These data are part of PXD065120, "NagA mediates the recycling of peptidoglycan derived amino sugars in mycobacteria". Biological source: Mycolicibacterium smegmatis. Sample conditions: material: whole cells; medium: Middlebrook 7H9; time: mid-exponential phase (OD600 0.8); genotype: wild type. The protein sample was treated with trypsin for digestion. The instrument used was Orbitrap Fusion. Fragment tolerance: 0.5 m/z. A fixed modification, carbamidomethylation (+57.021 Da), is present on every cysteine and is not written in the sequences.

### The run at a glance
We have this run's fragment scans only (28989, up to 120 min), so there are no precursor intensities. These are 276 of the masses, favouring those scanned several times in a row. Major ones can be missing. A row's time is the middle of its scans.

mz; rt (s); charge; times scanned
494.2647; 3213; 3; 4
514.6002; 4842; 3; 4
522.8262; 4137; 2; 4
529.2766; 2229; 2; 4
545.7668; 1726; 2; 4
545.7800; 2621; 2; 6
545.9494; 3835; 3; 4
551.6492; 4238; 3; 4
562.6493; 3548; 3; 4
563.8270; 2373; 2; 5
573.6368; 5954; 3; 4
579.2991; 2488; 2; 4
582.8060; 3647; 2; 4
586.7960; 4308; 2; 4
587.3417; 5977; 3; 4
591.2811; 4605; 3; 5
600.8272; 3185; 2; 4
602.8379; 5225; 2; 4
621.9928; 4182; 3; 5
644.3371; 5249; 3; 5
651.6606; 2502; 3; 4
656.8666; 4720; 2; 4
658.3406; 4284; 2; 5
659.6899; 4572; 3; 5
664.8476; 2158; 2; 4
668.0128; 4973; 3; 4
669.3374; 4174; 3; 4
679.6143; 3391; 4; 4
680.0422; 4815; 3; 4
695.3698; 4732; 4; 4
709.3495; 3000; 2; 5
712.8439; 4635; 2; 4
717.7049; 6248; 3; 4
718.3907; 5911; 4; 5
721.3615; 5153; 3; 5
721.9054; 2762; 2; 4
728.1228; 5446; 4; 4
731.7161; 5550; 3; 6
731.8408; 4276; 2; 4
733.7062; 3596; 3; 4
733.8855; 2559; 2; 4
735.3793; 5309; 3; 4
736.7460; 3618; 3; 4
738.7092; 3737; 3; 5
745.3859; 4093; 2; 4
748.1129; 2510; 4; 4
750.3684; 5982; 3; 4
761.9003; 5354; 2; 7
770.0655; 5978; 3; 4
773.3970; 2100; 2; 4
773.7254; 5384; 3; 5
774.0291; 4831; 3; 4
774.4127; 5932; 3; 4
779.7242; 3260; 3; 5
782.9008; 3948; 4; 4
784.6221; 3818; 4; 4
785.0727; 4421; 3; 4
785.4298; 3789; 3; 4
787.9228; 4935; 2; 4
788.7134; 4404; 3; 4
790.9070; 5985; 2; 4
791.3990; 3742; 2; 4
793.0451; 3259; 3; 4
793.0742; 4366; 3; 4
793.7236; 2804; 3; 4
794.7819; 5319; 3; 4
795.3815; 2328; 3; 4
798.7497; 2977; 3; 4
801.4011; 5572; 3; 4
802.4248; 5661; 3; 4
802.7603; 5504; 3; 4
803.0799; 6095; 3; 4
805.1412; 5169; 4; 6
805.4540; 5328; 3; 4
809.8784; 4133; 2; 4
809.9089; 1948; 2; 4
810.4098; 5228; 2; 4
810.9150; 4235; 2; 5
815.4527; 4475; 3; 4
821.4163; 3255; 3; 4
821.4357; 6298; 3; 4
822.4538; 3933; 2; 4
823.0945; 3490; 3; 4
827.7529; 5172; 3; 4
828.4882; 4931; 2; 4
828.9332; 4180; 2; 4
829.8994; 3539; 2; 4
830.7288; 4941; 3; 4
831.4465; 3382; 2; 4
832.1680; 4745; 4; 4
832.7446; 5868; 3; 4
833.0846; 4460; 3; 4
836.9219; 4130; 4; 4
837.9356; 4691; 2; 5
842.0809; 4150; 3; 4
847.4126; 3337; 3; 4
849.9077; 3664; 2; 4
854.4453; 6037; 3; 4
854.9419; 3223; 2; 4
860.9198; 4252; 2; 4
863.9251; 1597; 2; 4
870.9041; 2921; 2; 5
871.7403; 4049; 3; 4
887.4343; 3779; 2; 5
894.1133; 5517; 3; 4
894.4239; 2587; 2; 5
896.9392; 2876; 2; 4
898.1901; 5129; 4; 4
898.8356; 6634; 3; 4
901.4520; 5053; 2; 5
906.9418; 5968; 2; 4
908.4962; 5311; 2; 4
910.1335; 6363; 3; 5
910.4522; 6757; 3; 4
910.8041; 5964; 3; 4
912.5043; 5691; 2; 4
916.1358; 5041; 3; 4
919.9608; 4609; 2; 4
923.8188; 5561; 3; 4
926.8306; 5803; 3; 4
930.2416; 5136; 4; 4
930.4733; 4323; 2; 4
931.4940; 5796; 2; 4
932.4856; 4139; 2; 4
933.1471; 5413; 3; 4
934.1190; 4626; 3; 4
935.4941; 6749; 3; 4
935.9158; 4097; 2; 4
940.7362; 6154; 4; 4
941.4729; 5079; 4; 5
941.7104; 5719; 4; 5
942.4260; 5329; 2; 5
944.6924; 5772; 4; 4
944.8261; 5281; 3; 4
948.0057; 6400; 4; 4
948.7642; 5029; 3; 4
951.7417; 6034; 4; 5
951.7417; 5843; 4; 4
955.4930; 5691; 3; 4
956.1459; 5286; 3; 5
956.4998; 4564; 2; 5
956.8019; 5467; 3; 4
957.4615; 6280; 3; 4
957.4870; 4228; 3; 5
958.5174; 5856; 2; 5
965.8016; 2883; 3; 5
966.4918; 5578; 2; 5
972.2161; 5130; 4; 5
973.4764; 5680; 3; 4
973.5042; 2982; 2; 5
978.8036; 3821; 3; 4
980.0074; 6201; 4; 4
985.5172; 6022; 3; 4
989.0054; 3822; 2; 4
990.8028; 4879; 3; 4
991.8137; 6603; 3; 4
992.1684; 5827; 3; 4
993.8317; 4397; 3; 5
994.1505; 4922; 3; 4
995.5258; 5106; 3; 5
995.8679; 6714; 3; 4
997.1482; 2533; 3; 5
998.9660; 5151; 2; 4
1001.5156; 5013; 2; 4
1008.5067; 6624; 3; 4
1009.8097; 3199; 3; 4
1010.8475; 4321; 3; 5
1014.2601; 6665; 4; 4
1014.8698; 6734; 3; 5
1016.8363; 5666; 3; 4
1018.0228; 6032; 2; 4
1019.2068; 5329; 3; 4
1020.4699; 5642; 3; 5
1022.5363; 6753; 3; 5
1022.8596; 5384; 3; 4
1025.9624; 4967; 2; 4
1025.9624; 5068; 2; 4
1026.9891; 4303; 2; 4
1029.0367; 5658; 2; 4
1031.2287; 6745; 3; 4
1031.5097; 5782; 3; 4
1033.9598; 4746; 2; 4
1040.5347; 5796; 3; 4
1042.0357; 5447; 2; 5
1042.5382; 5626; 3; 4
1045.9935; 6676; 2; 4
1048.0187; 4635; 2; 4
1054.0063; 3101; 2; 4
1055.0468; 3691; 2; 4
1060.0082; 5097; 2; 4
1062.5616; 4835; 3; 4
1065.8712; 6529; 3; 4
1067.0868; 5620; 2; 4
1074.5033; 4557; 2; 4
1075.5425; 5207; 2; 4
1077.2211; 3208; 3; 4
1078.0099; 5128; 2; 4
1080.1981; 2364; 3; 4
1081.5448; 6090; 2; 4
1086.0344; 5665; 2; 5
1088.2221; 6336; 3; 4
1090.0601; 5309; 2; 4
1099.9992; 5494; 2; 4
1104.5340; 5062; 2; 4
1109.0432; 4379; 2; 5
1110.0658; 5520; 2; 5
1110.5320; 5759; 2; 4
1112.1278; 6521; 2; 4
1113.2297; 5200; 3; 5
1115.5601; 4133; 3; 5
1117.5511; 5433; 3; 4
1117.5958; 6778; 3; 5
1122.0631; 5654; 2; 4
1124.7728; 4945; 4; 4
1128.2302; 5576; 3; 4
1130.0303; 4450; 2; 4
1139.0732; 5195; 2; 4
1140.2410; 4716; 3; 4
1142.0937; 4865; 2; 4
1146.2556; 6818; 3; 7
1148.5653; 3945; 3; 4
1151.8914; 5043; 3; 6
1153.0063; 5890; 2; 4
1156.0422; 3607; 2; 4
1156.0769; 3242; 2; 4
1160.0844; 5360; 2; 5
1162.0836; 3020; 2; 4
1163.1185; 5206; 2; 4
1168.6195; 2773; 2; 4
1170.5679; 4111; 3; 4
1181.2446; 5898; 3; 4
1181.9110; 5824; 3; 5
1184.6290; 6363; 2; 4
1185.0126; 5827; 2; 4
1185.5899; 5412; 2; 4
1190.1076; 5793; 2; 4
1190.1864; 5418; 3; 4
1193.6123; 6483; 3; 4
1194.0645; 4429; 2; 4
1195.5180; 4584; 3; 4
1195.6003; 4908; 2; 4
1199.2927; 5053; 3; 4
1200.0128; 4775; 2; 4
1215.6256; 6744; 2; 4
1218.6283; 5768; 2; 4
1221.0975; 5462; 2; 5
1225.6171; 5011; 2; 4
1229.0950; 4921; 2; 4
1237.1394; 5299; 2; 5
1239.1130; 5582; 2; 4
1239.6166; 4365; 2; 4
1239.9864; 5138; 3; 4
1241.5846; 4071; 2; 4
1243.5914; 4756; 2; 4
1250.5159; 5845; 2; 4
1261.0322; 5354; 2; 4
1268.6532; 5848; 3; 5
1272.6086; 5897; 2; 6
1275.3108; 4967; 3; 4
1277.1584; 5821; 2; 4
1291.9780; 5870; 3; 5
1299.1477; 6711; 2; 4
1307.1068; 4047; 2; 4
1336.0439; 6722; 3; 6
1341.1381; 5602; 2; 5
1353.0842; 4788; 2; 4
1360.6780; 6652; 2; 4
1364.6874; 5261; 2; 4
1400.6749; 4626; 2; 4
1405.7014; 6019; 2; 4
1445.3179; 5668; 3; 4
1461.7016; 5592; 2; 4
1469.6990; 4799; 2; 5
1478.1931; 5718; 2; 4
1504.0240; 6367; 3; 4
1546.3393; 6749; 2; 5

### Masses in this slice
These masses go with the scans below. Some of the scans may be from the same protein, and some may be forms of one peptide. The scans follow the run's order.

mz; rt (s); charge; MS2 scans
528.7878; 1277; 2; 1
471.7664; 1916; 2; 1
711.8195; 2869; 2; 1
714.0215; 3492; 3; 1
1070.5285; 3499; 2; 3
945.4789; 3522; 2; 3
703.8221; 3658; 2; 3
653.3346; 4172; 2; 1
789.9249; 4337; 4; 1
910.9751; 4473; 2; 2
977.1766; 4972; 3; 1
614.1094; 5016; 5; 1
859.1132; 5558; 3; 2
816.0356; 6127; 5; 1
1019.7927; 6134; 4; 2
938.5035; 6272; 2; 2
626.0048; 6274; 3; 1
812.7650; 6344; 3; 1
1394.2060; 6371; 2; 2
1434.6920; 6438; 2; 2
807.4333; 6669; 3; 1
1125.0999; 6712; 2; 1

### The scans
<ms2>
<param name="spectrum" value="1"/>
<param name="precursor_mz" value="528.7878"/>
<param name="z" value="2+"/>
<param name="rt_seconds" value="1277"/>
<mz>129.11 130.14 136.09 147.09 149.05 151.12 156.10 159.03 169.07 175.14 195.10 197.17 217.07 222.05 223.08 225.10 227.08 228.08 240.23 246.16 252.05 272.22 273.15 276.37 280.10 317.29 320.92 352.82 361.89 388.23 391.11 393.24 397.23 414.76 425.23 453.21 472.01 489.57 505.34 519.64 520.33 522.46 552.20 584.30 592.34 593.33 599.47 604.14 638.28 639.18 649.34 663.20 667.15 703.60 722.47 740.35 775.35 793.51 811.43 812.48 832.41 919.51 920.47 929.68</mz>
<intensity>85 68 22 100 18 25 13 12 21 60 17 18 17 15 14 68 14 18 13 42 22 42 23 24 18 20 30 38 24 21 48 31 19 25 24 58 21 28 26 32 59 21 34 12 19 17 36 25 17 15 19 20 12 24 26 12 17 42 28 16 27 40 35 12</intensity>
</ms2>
Best hit: HSEVVSTAVK
Reliability: 0.99
Peak identities:
  147.09 y1+
  246.16 y2+
  317.29 y3+
  505.34 y5+
  832.41 y8+
  919.51 y9+
  225.10 b2+
  453.21 b4+
  552.20 b5+
  740.35 b7+
  811.43 b8+
  129.11 y1-H2O+
  228.08 y2-H2O+
  197.17 a2+
  425.23 a4+
  519.64 precursor-H2O++
  812.48 b8+ isotope

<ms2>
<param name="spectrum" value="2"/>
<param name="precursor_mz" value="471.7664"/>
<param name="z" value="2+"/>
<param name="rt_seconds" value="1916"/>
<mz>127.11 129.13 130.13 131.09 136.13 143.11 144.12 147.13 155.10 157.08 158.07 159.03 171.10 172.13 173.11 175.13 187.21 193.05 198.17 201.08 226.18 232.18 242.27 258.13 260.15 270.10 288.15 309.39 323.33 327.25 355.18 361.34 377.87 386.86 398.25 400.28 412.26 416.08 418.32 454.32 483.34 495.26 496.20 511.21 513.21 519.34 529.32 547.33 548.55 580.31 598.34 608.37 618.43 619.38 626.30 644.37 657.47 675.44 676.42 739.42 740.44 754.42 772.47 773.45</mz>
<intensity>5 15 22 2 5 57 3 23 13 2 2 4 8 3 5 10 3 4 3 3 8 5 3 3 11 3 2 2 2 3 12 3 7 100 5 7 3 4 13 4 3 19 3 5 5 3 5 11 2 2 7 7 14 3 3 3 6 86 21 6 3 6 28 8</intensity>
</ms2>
Best hit: GLPGAEGTLK
Reliability: 0.99
Peak identities:
  147.13 y1+
  260.15 y2+
  361.34 y3+
  418.32 y4+
  547.33 y5+
  618.43 y6+
  675.44 y7+
  772.47 y8+
  386.86 y8++
  171.10 b2+
  129.13 y1-H2O+
  130.13 y1-NH3+
  400.28 y4-H2O+
  529.32 y5-H2O+
  657.47 y7-H2O+
  754.42 y8-H2O+
  143.11 a2+
  619.38 y6+ isotope
  676.42 y7+ isotope
  773.45 y8+ isotope

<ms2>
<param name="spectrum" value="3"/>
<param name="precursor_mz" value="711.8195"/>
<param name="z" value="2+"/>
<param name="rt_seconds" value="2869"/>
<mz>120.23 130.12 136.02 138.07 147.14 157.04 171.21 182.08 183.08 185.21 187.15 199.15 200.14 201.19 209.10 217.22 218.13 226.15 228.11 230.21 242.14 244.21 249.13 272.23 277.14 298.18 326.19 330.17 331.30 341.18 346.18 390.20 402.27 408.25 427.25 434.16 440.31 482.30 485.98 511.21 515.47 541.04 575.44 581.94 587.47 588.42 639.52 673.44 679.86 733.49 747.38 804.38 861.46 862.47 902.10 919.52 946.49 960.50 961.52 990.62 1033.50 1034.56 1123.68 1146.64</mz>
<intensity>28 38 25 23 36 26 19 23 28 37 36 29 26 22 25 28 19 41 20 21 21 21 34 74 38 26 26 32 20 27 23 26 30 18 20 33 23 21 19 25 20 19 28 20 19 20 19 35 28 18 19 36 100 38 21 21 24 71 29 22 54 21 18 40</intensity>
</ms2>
Best hit: M(ox)ELNDESWGAVR
Reliability: 0.90
Peak identities:
  402.27 y4+
  588.42 y5+
  804.38 y7+
  919.52 y8+
  1033.50 y9+
  1146.64 y10+
  277.14 b2+
  390.20 b3+
  157.04 y1-H2O+
  249.13 a2+
  1034.56 y9+ isotope

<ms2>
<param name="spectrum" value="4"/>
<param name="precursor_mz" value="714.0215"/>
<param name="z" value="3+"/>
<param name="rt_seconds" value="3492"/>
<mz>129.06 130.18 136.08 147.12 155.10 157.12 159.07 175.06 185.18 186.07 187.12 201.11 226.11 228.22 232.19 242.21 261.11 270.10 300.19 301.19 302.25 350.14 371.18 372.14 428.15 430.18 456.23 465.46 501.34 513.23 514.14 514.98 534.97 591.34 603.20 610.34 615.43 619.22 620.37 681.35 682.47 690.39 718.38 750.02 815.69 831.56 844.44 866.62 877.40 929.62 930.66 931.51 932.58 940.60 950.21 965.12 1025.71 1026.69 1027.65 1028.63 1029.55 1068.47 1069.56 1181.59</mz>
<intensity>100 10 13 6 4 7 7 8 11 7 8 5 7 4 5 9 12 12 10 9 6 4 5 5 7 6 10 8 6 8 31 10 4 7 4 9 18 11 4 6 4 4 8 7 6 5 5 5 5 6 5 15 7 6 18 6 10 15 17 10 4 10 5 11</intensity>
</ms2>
Best hit: LKPGDWYVIHSYAGYENK
Reliability: 0.99
Peak identities:
  147.12 y1+
  261.11 y2+
  610.34 y5+
  681.35 y6+
  844.44 y7+
  1068.47 y9+
  534.97 y9++
  1181.59 y10+
  591.34 y10++
  950.21 y16++
  242.21 b2+
  940.60 b16++
  129.06 y1-H2O+
  136.08 immonium Y
  159.07 immonium W
  1069.56 y9+ isotope

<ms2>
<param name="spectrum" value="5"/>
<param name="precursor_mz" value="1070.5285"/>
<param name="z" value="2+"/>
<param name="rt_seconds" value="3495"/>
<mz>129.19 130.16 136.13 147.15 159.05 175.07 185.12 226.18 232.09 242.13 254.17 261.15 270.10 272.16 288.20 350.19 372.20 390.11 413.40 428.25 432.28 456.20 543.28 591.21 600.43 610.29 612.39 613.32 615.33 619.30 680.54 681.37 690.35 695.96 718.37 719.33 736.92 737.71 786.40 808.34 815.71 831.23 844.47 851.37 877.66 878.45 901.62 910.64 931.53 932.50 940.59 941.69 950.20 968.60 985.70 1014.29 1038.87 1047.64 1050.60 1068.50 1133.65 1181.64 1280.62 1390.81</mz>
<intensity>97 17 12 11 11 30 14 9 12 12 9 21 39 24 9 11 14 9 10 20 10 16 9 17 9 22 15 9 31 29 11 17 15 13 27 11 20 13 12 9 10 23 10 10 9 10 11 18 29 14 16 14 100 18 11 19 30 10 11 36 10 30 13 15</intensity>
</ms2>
The same neutral mass as scan 4, in a different charge state and at about the same time. The peaks in common include that scan's y2+, y5+, y6+, y7+, y9+, y10+, y10++ and y16++.
Best hit: LKPGDWYVIHSYAGYENK
Reliability: 0.99
Peak identities:
  147.15 y1+
  261.15 y2+
  390.11 y3+
  610.29 y5+
  681.37 y6+
  844.47 y7+
  1068.50 y9+
  1181.64 y10+
  591.21 y10++
  1280.62 y11+
  815.71 y13++
  901.62 y15++
  950.20 y16++
  1014.29 y17++
  242.13 b2+
  940.59 b16++
  129.19 y1-H2O+
  372.20 y3-H2O+
  931.53 y8+ or a8+
  136.13 immonium Y
  159.05 immonium W

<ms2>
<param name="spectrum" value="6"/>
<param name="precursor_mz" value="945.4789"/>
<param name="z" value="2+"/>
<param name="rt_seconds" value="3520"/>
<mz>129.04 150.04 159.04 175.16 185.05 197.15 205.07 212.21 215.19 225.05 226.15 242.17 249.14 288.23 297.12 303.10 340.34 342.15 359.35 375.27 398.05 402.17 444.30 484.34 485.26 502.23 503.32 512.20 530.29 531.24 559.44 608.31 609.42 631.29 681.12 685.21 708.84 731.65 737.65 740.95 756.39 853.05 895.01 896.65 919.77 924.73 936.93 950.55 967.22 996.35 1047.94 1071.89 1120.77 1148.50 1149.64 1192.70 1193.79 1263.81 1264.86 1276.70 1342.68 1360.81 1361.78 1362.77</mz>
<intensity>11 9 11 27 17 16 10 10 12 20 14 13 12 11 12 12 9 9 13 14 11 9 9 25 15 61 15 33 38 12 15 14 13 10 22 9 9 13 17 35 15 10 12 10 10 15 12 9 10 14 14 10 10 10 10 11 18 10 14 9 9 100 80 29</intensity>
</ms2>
Best hit: GFTSHPAGSVLVEFGQTR
Reliability: 0.90
Peak identities:
  175.16 y1+
  608.31 y5+
  1192.70 y11+
  1263.81 y12+
  1360.81 y13+
  681.12 y13++
  205.07 b2+
  530.29 b5+
  444.30 y4-NH3+
  288.23 b3-H2O+
  375.27 b4-H2O+
  512.20 b5-H2O+
  502.23 a5+
  531.24 b5+ isotope
  1361.78 y13+ isotope

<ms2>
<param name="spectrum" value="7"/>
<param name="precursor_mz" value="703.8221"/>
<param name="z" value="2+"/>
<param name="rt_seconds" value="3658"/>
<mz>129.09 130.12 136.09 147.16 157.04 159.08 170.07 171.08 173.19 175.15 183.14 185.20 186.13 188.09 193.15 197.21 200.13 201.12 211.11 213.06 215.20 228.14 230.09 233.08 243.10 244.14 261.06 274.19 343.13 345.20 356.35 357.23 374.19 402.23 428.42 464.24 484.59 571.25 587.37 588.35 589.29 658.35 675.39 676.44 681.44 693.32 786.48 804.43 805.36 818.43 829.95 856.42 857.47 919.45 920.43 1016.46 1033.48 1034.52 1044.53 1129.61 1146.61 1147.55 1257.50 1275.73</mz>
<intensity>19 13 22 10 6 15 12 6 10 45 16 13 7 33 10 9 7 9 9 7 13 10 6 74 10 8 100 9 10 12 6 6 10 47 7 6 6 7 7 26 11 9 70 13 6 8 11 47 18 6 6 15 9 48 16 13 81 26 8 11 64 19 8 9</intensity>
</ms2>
Relative to scan 3, the neutral mass is about 15.99 Da lighter. The peaks in common include that scan's y4+, y5+, y7+, y8+, y9+ and y10+. Shifted by that mass: scan 3's b2+ to 261.06, b3+ to 374.19.
Best hit: MELNDESWGAVR
Reliability: 0.99
Peak identities:
  175.15 y1+
  274.19 y2+
  345.20 y3+
  402.23 y4+
  588.35 y5+
  675.39 y6+
  804.43 y7+
  919.45 y8+
  1033.48 y9+
  1146.61 y10+
  1275.73 y11+
  261.06 b2+
  374.19 b3+
  157.04 y1-H2O+
  571.25 y5-NH3+
  658.35 y6-NH3+
  786.48 y7-H2O+
  1016.46 y9-NH3+
  1129.61 y10-NH3+
  1257.50 y11-H2O+
  243.10 b2-H2O+
  356.35 b3-H2O+
  1044.53 b9-H2O+
  233.08 a2+
  159.08 immonium W
  589.29 y5+ isotope
  676.44 y6+ isotope
  805.36 y7+ isotope
  920.43 y8+ isotope
  1034.52 y9+ isotope
  1147.55 y10+ isotope

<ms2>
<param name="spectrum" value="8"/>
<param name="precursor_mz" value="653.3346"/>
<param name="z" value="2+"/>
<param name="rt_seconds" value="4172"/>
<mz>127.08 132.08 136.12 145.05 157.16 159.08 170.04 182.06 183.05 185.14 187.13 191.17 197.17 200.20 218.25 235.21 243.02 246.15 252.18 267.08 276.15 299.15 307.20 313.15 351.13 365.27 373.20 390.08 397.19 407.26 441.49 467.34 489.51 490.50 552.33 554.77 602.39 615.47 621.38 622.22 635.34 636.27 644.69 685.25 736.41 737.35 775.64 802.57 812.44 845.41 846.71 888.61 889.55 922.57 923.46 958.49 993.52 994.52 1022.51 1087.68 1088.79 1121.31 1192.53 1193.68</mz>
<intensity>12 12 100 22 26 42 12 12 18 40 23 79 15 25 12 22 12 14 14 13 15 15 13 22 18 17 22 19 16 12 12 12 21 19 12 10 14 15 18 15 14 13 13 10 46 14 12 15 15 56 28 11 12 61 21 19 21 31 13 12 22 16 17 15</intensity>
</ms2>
Best hit: IAQAWDTLMTR
Reliability: 0.99
Peak identities:
  276.15 y2+
  407.26 y3+
  621.38 y5+
  736.41 y6+
  922.57 y7+
  993.52 y8+
  1192.53 y10+
  185.14 b2+
  313.15 b3+
  685.25 b6+
  552.33 b5-H2O+
  157.16 a2+ or y1-H2O+
  159.08 immonium W
  737.35 y6+ isotope
  923.46 y7+ isotope
  1193.68 y10+ isotope

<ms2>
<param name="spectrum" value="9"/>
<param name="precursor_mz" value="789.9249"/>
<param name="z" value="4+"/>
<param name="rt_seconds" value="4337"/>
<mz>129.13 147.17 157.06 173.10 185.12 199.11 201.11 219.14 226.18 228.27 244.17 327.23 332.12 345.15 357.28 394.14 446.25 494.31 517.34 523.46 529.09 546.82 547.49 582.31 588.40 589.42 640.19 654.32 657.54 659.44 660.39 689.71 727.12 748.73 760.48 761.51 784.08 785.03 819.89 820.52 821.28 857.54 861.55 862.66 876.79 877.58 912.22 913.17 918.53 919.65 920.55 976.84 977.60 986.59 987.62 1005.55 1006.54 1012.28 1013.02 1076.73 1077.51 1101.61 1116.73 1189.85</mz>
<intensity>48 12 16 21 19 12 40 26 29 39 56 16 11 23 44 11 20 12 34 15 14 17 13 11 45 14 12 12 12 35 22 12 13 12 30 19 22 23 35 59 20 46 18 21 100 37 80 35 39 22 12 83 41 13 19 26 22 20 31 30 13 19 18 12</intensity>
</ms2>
Best hit: VKEPKPSKLDLFNAALAEAESGTTAAATTPK
Reliability: 0.99
Peak identities:
  147.17 y1+
  244.17 y2+
  345.15 y3+
  446.25 y4+
  517.34 y5+
  588.40 y6+
  659.44 y7+
  760.48 y8+
  861.55 y9+
  918.53 y10+
  1005.55 y11+
  228.27 b2+
  357.28 b3+
  582.31 b5+
  819.89 b15++
  876.79 b16++
  912.22 b17++
  976.84 b18++
  1012.28 b19++
  1076.73 b20++
  857.54 b25+++
  129.13 y1-H2O+
  226.18 y2-H2O+
  327.23 y3-H2O+
  987.62 y11-H2O+
  589.42 y6+ isotope
  919.65 y10+ isotope

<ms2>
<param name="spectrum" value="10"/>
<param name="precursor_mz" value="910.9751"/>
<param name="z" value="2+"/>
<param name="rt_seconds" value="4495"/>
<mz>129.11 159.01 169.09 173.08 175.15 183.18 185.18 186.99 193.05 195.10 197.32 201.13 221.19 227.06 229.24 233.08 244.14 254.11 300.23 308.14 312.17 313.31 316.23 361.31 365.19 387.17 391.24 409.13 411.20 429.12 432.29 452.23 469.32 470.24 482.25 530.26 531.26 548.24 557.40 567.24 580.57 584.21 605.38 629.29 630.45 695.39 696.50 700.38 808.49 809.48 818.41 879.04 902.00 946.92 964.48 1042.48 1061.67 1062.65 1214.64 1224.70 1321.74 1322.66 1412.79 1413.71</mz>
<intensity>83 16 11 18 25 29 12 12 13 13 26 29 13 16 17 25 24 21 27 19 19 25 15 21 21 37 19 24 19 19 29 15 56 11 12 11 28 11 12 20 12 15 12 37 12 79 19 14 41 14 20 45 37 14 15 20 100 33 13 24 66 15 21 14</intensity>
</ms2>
Best hit: EALDAPYPGVLPEGPAPK
Reliability: 0.99
Peak identities:
  244.14 y2+
  469.32 y5+
  695.39 y7+
  808.49 y8+
  964.48 y10+
  1061.67 y11+
  531.26 y11++
  1224.70 y12+
  1321.74 y13+
  201.13 b2+
  429.12 b4+
  129.11 y1-H2O+
  183.18 b2-H2O+
  411.20 b4-H2O+
  482.25 b5-H2O+
  173.08 a2+
  902.00 precursor-H2O++
  470.24 y5+ isotope
  696.50 y7+ isotope
  809.48 y8+ isotope
  1062.65 y11+ isotope
  1322.66 y13+ isotope

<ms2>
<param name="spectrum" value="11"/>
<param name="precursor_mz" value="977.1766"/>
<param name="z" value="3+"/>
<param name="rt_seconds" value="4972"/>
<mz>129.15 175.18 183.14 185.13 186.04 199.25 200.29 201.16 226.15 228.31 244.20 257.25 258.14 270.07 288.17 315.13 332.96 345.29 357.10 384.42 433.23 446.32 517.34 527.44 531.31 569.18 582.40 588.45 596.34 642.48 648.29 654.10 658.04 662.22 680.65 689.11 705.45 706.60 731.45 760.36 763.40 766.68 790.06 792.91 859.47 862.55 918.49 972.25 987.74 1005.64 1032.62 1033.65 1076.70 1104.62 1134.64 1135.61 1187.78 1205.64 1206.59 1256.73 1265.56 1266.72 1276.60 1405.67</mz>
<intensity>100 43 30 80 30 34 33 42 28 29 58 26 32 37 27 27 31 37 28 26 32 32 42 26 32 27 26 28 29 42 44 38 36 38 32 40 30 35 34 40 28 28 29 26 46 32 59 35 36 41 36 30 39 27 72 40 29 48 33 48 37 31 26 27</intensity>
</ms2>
Against scan 9, the neutral mass is about 227.16 Da lighter. Shared peaks include that scan's y2+, y3+, y4+, y5+, y6+, y8+, y10+ and y11+. Shifted by that mass, divided by the ion's charge: that scan's b15++ to 706.60 (b13++ here).
Best hit: EPKPSKLDLFNAALAEAESGTTAAATTPK
Reliability: 0.99
Peak identities:
  244.20 y2+
  345.29 y3+
  446.32 y4+
  517.34 y5+
  588.45 y6+
  760.36 y8+
  918.49 y10+
  1005.64 y11+
  1134.64 y12+
  1205.64 y13+
  1405.67 y15+
  859.47 y26+++
  706.60 b13++
  129.15 y1-H2O+
  226.15 y2-H2O+
  763.40 b14++ or b7-NH3+
  1135.61 y12+ isotope
  1206.59 y13+ isotope

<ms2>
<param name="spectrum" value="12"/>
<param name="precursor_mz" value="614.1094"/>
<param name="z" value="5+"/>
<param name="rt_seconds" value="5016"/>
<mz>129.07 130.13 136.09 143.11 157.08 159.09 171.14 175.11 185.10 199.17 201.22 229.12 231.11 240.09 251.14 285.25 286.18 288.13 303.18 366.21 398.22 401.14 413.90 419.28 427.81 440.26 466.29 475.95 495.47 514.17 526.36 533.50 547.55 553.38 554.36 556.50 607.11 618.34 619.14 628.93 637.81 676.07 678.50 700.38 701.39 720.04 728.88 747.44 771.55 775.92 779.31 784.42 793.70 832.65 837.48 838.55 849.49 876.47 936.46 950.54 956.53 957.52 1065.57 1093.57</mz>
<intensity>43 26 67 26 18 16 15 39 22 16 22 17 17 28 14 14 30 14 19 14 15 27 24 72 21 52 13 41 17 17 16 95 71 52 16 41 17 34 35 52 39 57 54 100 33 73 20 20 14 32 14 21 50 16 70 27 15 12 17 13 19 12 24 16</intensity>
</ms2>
Best hit: EQALNRFDHYVTELDGLDIHFIHQR
Reliability: 0.99
Peak identities:
  175.11 y1+
  303.18 y2+
  440.26 y3+
  553.38 y4+
  700.38 y5+
  837.48 y6+
  419.28 y6++
  950.54 y7+
  475.95 y7++
  1065.57 y8+
  533.50 y8++
  618.34 y10++
  676.07 y11++
  556.50 b9++
  637.81 b10++
  285.25 y2-H2O+
  286.18 y2-NH3+
  240.09 b2-H2O+
  956.53 b8-H2O+
  1093.57 b9-H2O+
  728.88 b12-H2O++
  136.09 immonium Y
  554.36 y4+ isotope
  701.39 y5+ isotope
  838.55 y6+ isotope
  957.52 b8-H2O+ isotope

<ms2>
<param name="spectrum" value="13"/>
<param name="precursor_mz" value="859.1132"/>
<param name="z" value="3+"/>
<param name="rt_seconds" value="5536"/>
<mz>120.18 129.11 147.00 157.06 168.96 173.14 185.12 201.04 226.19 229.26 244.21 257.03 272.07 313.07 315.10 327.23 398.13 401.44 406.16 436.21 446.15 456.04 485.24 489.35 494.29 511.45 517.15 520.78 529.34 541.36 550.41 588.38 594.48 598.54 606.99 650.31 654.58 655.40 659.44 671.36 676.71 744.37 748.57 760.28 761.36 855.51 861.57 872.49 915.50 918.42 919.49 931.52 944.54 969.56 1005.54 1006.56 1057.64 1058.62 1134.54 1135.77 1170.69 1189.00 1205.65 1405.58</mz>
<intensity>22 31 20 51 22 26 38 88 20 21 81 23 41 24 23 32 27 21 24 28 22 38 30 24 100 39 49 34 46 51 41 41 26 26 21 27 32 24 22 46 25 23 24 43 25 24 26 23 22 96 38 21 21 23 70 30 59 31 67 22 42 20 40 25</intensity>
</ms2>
Compared with scan 11, the neutral mass is about 354.19 Da lighter. The peaks in common include that scan's y4+, y5+, y6+, y10+, y11+, y12+, y13+ and y15+. Shifted by that mass, divided by the ion's charge: that scan's b13++ to 529.34 (b10++ here).
Best hit: PSKLDLFNAALAEAESGTTAAATTPK
Reliability: 0.99
Peak identities:
  244.21 y2+
  173.14 y3++
  446.15 y4+
  517.15 y5+
  588.38 y6+
  659.44 y7+
  861.57 y9+
  918.42 y10+
  1005.54 y11+
  1134.54 y12+
  1205.65 y13+
  1405.58 y15+
  185.12 b2+
  313.07 b3+
  541.36 b5+
  401.44 b7++
  915.50 b8+
  1057.64 b10+
  529.34 b10++
  1170.69 b11+
  129.11 y1-H2O+
  226.19 y2-H2O+
  594.48 y13-H2O++
  969.56 b9-NH3+
  157.06 a2+ or b3++
  760.28 y16++ or y8+
  120.18 immonium F
  919.49 y10+ isotope
  1006.56 y11+ isotope
  1058.62 b10+ isotope

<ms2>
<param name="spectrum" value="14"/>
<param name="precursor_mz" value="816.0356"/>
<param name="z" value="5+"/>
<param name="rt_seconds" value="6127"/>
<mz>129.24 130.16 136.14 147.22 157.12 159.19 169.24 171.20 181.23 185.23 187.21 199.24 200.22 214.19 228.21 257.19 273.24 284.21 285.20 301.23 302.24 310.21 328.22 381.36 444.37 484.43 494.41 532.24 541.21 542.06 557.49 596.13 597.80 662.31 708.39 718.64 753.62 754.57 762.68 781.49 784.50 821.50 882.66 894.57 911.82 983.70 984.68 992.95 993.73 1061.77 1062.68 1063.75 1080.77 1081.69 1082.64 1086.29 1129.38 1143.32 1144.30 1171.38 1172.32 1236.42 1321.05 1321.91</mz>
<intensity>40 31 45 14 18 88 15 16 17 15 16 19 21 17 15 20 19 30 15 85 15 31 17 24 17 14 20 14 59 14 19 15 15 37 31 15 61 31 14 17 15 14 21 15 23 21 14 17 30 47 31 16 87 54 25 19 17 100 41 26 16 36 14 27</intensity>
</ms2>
Best hit: YHPKEEPSLIQIDSERAQYWLGVGAQPTEPVLALLK
Reliability: 0.99
Peak identities:
  147.22 y1+
  187.21 y3++
  444.37 y4+
  557.49 y5+
  753.62 y7+
  882.66 y8+
  983.70 y9+
  1080.77 y10+
  301.23 b2+
  328.22 b5++
  784.50 b6+
  597.80 b10++
  662.31 b11++
  1061.77 b18++
  708.39 b18+++
  1143.32 b19++
  762.68 b19+++
  1236.42 b20++
  129.24 y1-H2O+
  273.24 a2+
  541.21 y10++ or b9++
  718.64 b12++ or y14++
  1321.05 b22++ or y24++
  136.14 immonium Y
  159.19 immonium W
  754.57 y7+ isotope
  984.68 y9+ isotope

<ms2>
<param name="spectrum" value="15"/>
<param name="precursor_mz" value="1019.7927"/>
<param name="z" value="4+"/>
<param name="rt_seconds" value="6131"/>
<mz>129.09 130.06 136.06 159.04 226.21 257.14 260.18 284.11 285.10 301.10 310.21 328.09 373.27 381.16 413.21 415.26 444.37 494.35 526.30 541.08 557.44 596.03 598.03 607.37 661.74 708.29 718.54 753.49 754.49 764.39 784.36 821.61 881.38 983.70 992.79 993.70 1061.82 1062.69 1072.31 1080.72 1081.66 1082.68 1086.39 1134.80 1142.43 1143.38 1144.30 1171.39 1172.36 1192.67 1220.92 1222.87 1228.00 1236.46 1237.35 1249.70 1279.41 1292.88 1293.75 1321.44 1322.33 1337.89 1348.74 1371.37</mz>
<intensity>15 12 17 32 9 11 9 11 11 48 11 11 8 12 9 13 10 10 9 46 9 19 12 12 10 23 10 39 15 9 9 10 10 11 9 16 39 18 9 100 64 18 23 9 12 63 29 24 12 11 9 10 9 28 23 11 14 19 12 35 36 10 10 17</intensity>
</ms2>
The same neutral mass as scan 14, in a different charge state and at about the same time. Recurring here: that scan's b18+++, b19++, b20++, y4+, y5+, y7+, y9+ and y10+.
Best hit: YHPKEEPSLIQIDSERAQYWLGVGAQPTEPVLALLK
Reliability: 0.99
Peak identities:
  260.18 y2+
  373.27 y3+
  444.37 y4+
  557.44 y5+
  753.49 y7+
  983.70 y9+
  1080.72 y10+
  301.10 b2+
  526.30 b4+
  328.09 b5++
  784.36 b6+
  598.03 b10++
  661.74 b11++
  1061.82 b18++
  708.29 b18+++
  1143.38 b19++
  1236.46 b20++
  1292.88 b21++
  129.09 y1-H2O+
  541.08 y10++ or b9++
  718.54 b12++ or y14++
  1321.44 y24++ or b22++
  136.06 immonium Y
  159.04 immonium W
  754.49 y7+ isotope
  1081.66 y10+ isotope

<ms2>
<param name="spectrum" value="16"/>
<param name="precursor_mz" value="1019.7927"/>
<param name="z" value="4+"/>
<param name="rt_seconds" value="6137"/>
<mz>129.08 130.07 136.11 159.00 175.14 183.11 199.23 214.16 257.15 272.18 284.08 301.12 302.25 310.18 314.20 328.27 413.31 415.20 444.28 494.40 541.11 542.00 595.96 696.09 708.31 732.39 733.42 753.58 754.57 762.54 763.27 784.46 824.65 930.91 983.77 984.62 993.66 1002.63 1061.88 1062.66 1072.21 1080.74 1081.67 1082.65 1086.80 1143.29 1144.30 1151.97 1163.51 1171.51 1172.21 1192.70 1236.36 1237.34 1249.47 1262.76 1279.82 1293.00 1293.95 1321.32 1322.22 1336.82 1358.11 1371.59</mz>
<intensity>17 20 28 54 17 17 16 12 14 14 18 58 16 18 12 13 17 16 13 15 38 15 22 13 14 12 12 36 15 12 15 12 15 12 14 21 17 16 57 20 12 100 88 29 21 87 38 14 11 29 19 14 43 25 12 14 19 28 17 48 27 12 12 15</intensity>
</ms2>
The same precursor as scan 15 and at about the same time. The peaks in common include scan 15's b18+++, b19++, b20++, b21++, y4+, y7+, y9+ and y10+.
Best hit: YHPKEEPSLIQIDSERAQYWLGVGAQPTEPVLALLK
Reliability: 0.90
Peak identities:
  444.28 y4+
  753.58 y7+
  983.77 y9+
  1080.74 y10+
  1279.82 y12+
  1336.82 y13+
  301.12 b2+
  328.27 b5++
  784.46 b6+
  1061.88 b18++
  708.31 b18+++
  1143.29 b19++
  1236.36 b20++
  824.65 b20+++
  1293.00 b21++
  1262.76 y12-NH3+
  541.11 y10++ or b9++
  1321.32 b22++ or y24++
  136.11 immonium Y
  159.00 immonium W
  754.57 y7+ isotope

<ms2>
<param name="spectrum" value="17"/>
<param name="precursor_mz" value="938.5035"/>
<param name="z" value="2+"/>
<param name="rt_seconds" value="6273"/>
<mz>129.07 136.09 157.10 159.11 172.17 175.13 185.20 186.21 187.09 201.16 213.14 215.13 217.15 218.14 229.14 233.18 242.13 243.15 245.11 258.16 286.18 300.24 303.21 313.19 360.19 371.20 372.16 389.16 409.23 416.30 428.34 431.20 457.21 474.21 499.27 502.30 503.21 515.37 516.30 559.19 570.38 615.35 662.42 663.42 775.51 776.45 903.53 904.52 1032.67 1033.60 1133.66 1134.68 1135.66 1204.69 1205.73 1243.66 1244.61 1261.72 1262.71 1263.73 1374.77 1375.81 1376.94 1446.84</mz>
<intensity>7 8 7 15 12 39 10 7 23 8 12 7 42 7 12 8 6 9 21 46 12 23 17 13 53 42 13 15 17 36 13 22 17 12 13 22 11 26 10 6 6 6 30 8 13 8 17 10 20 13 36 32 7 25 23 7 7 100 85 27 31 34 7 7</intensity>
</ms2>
Best hit: MLDAALGATEQLFVLQR
Reliability: 0.99
Peak identities:
  175.13 y1+
  303.21 y2+
  416.30 y3+
  515.37 y4+
  662.42 y5+
  775.51 y6+
  903.53 y7+
  1032.67 y8+
  1133.66 y9+
  1204.69 y10+
  1261.72 y11+
  1374.77 y12+
  245.11 b2+
  360.19 b3+
  431.20 b4+
  502.30 b5+
  615.35 b6+
  157.10 y1-H2O+
  286.18 y2-NH3+
  1243.66 y11-H2O+
  1244.61 y11-NH3+
  217.15 a2+
  474.21 a5+
  516.30 y4+ isotope
  663.42 y5+ isotope
  776.45 y6+ isotope
  904.52 y7+ isotope
  1033.60 y8+ isotope
  1134.68 y9+ isotope
  1205.73 y10+ isotope
  1262.71 y11+ isotope

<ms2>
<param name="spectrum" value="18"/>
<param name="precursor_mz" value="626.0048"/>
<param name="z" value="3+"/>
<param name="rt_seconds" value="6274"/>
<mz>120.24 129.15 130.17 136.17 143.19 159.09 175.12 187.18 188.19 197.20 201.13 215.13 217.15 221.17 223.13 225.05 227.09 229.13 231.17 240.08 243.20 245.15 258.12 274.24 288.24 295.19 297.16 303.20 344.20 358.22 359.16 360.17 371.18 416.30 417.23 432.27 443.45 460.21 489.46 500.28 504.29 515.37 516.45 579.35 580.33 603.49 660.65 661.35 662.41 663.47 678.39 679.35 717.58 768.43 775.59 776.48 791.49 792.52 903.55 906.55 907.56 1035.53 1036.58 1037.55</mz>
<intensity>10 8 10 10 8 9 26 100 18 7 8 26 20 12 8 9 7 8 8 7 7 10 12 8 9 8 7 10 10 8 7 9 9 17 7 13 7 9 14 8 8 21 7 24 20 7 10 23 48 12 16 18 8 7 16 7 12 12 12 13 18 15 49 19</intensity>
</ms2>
The same neutral mass as scan 17, in a different charge state and at about the same time. The peaks in common include scan 17's b3+, y1+, y2+, y3+, y4+, y5+, y6+ and y7+.
Best hit: MLDAALGATEQLFVLQR
Reliability: 0.99
Peak identities:
  175.12 y1+
  303.20 y2+
  416.30 y3+
  515.37 y4+
  662.41 y5+
  775.59 y6+
  903.55 y7+
  245.15 b2+
  360.17 b3+
  227.09 b2-H2O+
  217.15 a2+
  120.24 immonium F
  516.45 y4+ isotope
  663.47 y5+ isotope
  776.48 y6+ isotope

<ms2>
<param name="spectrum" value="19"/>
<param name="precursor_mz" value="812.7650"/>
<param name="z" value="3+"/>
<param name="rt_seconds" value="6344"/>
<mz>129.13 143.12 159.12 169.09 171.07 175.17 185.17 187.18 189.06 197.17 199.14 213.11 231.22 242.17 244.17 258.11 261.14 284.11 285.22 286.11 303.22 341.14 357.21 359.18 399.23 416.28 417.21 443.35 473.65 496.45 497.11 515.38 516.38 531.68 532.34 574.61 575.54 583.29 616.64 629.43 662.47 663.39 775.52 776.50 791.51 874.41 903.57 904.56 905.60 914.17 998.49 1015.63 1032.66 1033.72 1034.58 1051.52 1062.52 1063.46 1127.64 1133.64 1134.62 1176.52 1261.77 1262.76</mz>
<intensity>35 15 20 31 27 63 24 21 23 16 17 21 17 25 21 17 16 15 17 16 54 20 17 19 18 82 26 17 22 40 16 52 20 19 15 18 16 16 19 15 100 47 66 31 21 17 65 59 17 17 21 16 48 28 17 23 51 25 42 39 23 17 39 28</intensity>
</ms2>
Compared with scan 18, this peptide measures about 560.28 Da heavier. The peaks in common include scan 18's y1+, y2+, y3+, y4+, y5+, y6+ and y7+.
Best hit: STLDKM(ox)LDAALGATEQLFVLQR
Reliability: 0.99
Peak identities:
  175.17 y1+
  303.22 y2+
  416.28 y3+
  515.38 y4+
  662.47 y5+
  775.52 y6+
  903.57 y7+
  1032.66 y8+
  1133.64 y9+
  1261.77 y11+
  189.06 b2+
  496.45 b9++
  1062.52 b10+
  285.22 y2-H2O+
  1015.63 y8-NH3+
  171.07 b2-H2O+
  284.11 b3-H2O+
  399.23 b4-H2O+ or y3-NH3+
  516.38 y4+ isotope
  663.39 y5+ isotope
  776.50 y6+ isotope
  1033.72 y8+ isotope
  1063.46 b10+ isotope
  1134.62 y9+ isotope
  1262.76 y11+ isotope

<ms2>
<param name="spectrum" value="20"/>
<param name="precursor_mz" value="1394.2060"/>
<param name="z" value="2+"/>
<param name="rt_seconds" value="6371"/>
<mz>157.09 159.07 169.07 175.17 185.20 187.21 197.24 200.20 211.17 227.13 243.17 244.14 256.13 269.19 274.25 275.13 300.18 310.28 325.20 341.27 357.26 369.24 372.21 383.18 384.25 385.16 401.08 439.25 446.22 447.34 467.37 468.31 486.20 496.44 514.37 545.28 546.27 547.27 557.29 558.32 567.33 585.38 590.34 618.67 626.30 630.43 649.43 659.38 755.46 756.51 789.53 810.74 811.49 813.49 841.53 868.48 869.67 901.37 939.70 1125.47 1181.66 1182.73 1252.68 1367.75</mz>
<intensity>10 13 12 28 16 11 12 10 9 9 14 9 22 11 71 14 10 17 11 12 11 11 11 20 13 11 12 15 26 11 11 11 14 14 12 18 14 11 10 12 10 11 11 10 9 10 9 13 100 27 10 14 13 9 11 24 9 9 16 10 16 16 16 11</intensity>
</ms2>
Best hit: LEGTIYTAAEEIEDAGGQALPIVGDVR
Reliability: 0.99
Peak identities:
  175.17 y1+
  274.25 y2+
  446.22 y4+
  545.28 y5+
  755.46 y7+
  868.48 y8+
  939.70 y9+
  1181.66 y12+
  1252.68 y13+
  1367.75 y14+
  243.17 b2+
  300.18 b3+
  401.08 b4+
  514.37 b5+
  157.09 y1-H2O+
  256.13 y2-H2O+
  372.21 y3-NH3+
  383.18 b4-H2O+
  659.38 b6-H2O+
  486.20 a5+
  649.43 a6+
  447.34 y4+ isotope
  756.51 y7+ isotope
  869.67 y8+ isotope

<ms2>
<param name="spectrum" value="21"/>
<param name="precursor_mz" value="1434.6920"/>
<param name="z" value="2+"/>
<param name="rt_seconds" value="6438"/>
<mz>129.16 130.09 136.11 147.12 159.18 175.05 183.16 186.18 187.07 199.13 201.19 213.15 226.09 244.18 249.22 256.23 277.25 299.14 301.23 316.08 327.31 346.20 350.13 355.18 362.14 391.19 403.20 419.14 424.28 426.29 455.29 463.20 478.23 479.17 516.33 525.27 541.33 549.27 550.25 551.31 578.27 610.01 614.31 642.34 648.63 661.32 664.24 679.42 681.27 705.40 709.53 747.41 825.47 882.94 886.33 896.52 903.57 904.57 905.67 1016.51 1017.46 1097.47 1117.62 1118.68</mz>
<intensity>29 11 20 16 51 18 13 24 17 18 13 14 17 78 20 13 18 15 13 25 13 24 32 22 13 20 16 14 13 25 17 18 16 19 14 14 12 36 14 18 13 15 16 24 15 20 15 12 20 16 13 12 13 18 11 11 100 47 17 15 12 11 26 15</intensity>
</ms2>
Best hit: LYWESYDTFAGGDFVTLPTGVASFPK
Reliability: 0.99
Peak identities:
  147.12 y1+
  244.18 y2+
  391.19 y3+
  478.23 y4+
  549.27 y5+
  705.40 y7+
  903.57 y9+
  1016.51 y10+
  1117.62 y11+
  277.25 b2+
  463.20 b3+
  679.42 b5+
  129.16 y1-H2O+
  661.32 b5-H2O+
  249.22 a2+
  136.11 immonium Y
  159.18 immonium W
  550.25 y5+ isotope
  904.57 y9+ isotope
  1017.46 y10+ isotope
  1118.68 y11+ isotope

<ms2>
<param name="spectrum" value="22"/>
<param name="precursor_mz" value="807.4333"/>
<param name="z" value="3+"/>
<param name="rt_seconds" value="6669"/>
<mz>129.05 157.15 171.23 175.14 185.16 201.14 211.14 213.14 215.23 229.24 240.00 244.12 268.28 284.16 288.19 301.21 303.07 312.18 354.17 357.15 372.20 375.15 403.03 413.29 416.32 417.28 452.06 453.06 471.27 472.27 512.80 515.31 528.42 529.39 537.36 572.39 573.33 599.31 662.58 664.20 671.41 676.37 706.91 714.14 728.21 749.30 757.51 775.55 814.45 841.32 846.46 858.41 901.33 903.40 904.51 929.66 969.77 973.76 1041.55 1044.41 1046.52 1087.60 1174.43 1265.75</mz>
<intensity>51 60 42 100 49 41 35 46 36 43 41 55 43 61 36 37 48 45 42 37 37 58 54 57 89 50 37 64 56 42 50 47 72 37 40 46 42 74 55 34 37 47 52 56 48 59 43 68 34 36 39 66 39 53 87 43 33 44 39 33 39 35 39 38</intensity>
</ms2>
Against scan 19, this peptide measures about 16.00 Da lighter. The peaks in common include that scan's y1+, y3+, y4+, y5+ and y6+. Shifted by that mass: that scan's b10+ to 1046.52.
Best hit: STLDKMLDAALGATEQLFVLQR
Reliability: 0.99
Peak identities:
  175.14 y1+
  416.32 y3+
  515.31 y4+
  662.58 y5+
  775.55 y6+
  676.37 b6+
  904.51 b8+
  1046.52 b10+
  157.15 y1-H2O+
  757.51 y6-H2O+

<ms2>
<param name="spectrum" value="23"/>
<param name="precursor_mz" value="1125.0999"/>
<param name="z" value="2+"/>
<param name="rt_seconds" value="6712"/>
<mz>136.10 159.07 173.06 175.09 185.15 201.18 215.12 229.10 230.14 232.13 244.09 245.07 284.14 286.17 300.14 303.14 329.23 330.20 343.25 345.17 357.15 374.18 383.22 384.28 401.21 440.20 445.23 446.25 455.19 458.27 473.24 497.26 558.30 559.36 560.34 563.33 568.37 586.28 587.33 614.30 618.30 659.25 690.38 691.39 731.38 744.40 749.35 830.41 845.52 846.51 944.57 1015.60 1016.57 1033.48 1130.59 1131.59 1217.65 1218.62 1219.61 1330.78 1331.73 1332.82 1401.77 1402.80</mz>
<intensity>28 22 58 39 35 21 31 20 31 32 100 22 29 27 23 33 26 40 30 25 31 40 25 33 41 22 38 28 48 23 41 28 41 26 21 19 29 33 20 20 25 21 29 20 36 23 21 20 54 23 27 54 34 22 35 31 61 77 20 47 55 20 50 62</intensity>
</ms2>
Best hit: TAAITGAYVALSDAVTWLAAAGR
Reliability: 0.99
Peak identities:
  175.09 y1+
  232.13 y2+
  303.14 y3+
  374.18 y4+
  445.23 y5+
  558.30 y6+
  744.40 y7+
  845.52 y8+
  944.57 y9+
  1015.60 y10+
  1130.59 y11+
  1217.65 y12+
  1330.78 y13+
  1401.77 y14+
  173.06 b2+
  244.09 b3+
  357.15 b4+
  458.27 b5+
  586.28 b7+
  749.35 b8+
  286.17 y3-NH3+
  440.20 b5-H2O+
  497.26 b6-H2O+
  568.37 b7-H2O+
  731.38 b8-H2O+
  830.41 b9-H2O+
  329.23 a4+
  136.10 immonium Y
  159.07 immonium W
  846.51 y8+ isotope
  1016.57 y10+ isotope
  1131.59 y11+ isotope

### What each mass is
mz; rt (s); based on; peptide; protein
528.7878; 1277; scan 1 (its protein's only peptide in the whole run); HSEVVSTAVK; FAS1-like dehydratase domain-containing protein (I7FA49) (rests on one peptide)
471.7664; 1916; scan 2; GLPGAEGTLK; rpsP
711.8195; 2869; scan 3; M(ox)ELNDESWGAVR; nusG
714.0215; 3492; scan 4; LKPGDWYVIHSYAGYENK; nusG
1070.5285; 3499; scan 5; LKPGDWYVIHSYAGYENK; nusG
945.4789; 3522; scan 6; GFTSHPAGSVLVEFGQTR; rph
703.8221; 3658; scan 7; MELNDESWGAVR; nusG
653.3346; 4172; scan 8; IAQAWDTLMTR; Epoxide hydrolase (I7GFL3)
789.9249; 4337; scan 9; VKEPKPSKLDLFNAALAEAESGTTAAATTPK; rpsP
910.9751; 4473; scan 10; EALDAPYPGVLPEGPAPK; rph
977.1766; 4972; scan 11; EPKPSKLDLFNAALAEAESGTTAAATTPK; rpsP
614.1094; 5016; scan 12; EQALNRFDHYVTELDGLDIHFIHQR; Epoxide hydrolase (I7GFL3)
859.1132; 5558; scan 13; PSKLDLFNAALAEAESGTTAAATTPK; rpsP
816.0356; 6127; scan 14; YHPKEEPSLIQIDSERAQYWLGVGAQPTEPVLALLK; rpsP
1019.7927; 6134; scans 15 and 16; YHPKEEPSLIQIDSERAQYWLGVGAQPTEPVLALLK; rpsP
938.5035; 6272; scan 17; MLDAALGATEQLFVLQR; rph
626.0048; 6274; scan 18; MLDAALGATEQLFVLQR; rph
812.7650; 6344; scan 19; STLDKM(ox)LDAALGATEQLFVLQR; rph
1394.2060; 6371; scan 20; LEGTIYTAAEEIEDAGGQALPIVGDVR; Short chain dehydrogenase (A0QTM2)
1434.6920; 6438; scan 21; LYWESYDTFAGGDFVTLPTGVASFPK; Epoxide hydrolase (I7GFL3)
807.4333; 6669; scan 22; STLDKMLDAALGATEQLFVLQR; rph
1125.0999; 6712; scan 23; TAAITGAYVALSDAVTWLAAAGR; rph

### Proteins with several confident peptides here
- Scans 2, 9, 11, 13, 14, 15 and 16: 5 peptides of Small ribosomal subunit protein bS16 (rpsP, A0QV37). These scans cover residues 40-75 and 85-125 of its 156 residues.
- Scans 3, 4, 5 and 7: 2 peptides of Transcription termination/antitermination protein NusG (nusG, A0QS44). These scans cover residues 85-102 and 154-165 of its 280 residues.
- Scans 6, 10, 17, 18, 19, 22 and 23: 5 peptides of Ribonuclease PH (rph, A0R1W8). These scans cover residues 21-38, 129-151 and 215-254 of its 259 residues.
- Scans 8, 12 and 21: 3 peptides of Epoxide hydrolase (MSMEI_5509, I7GFL3). These scans cover residues 65-89, 149-159 and 296-321 of its 370 residues.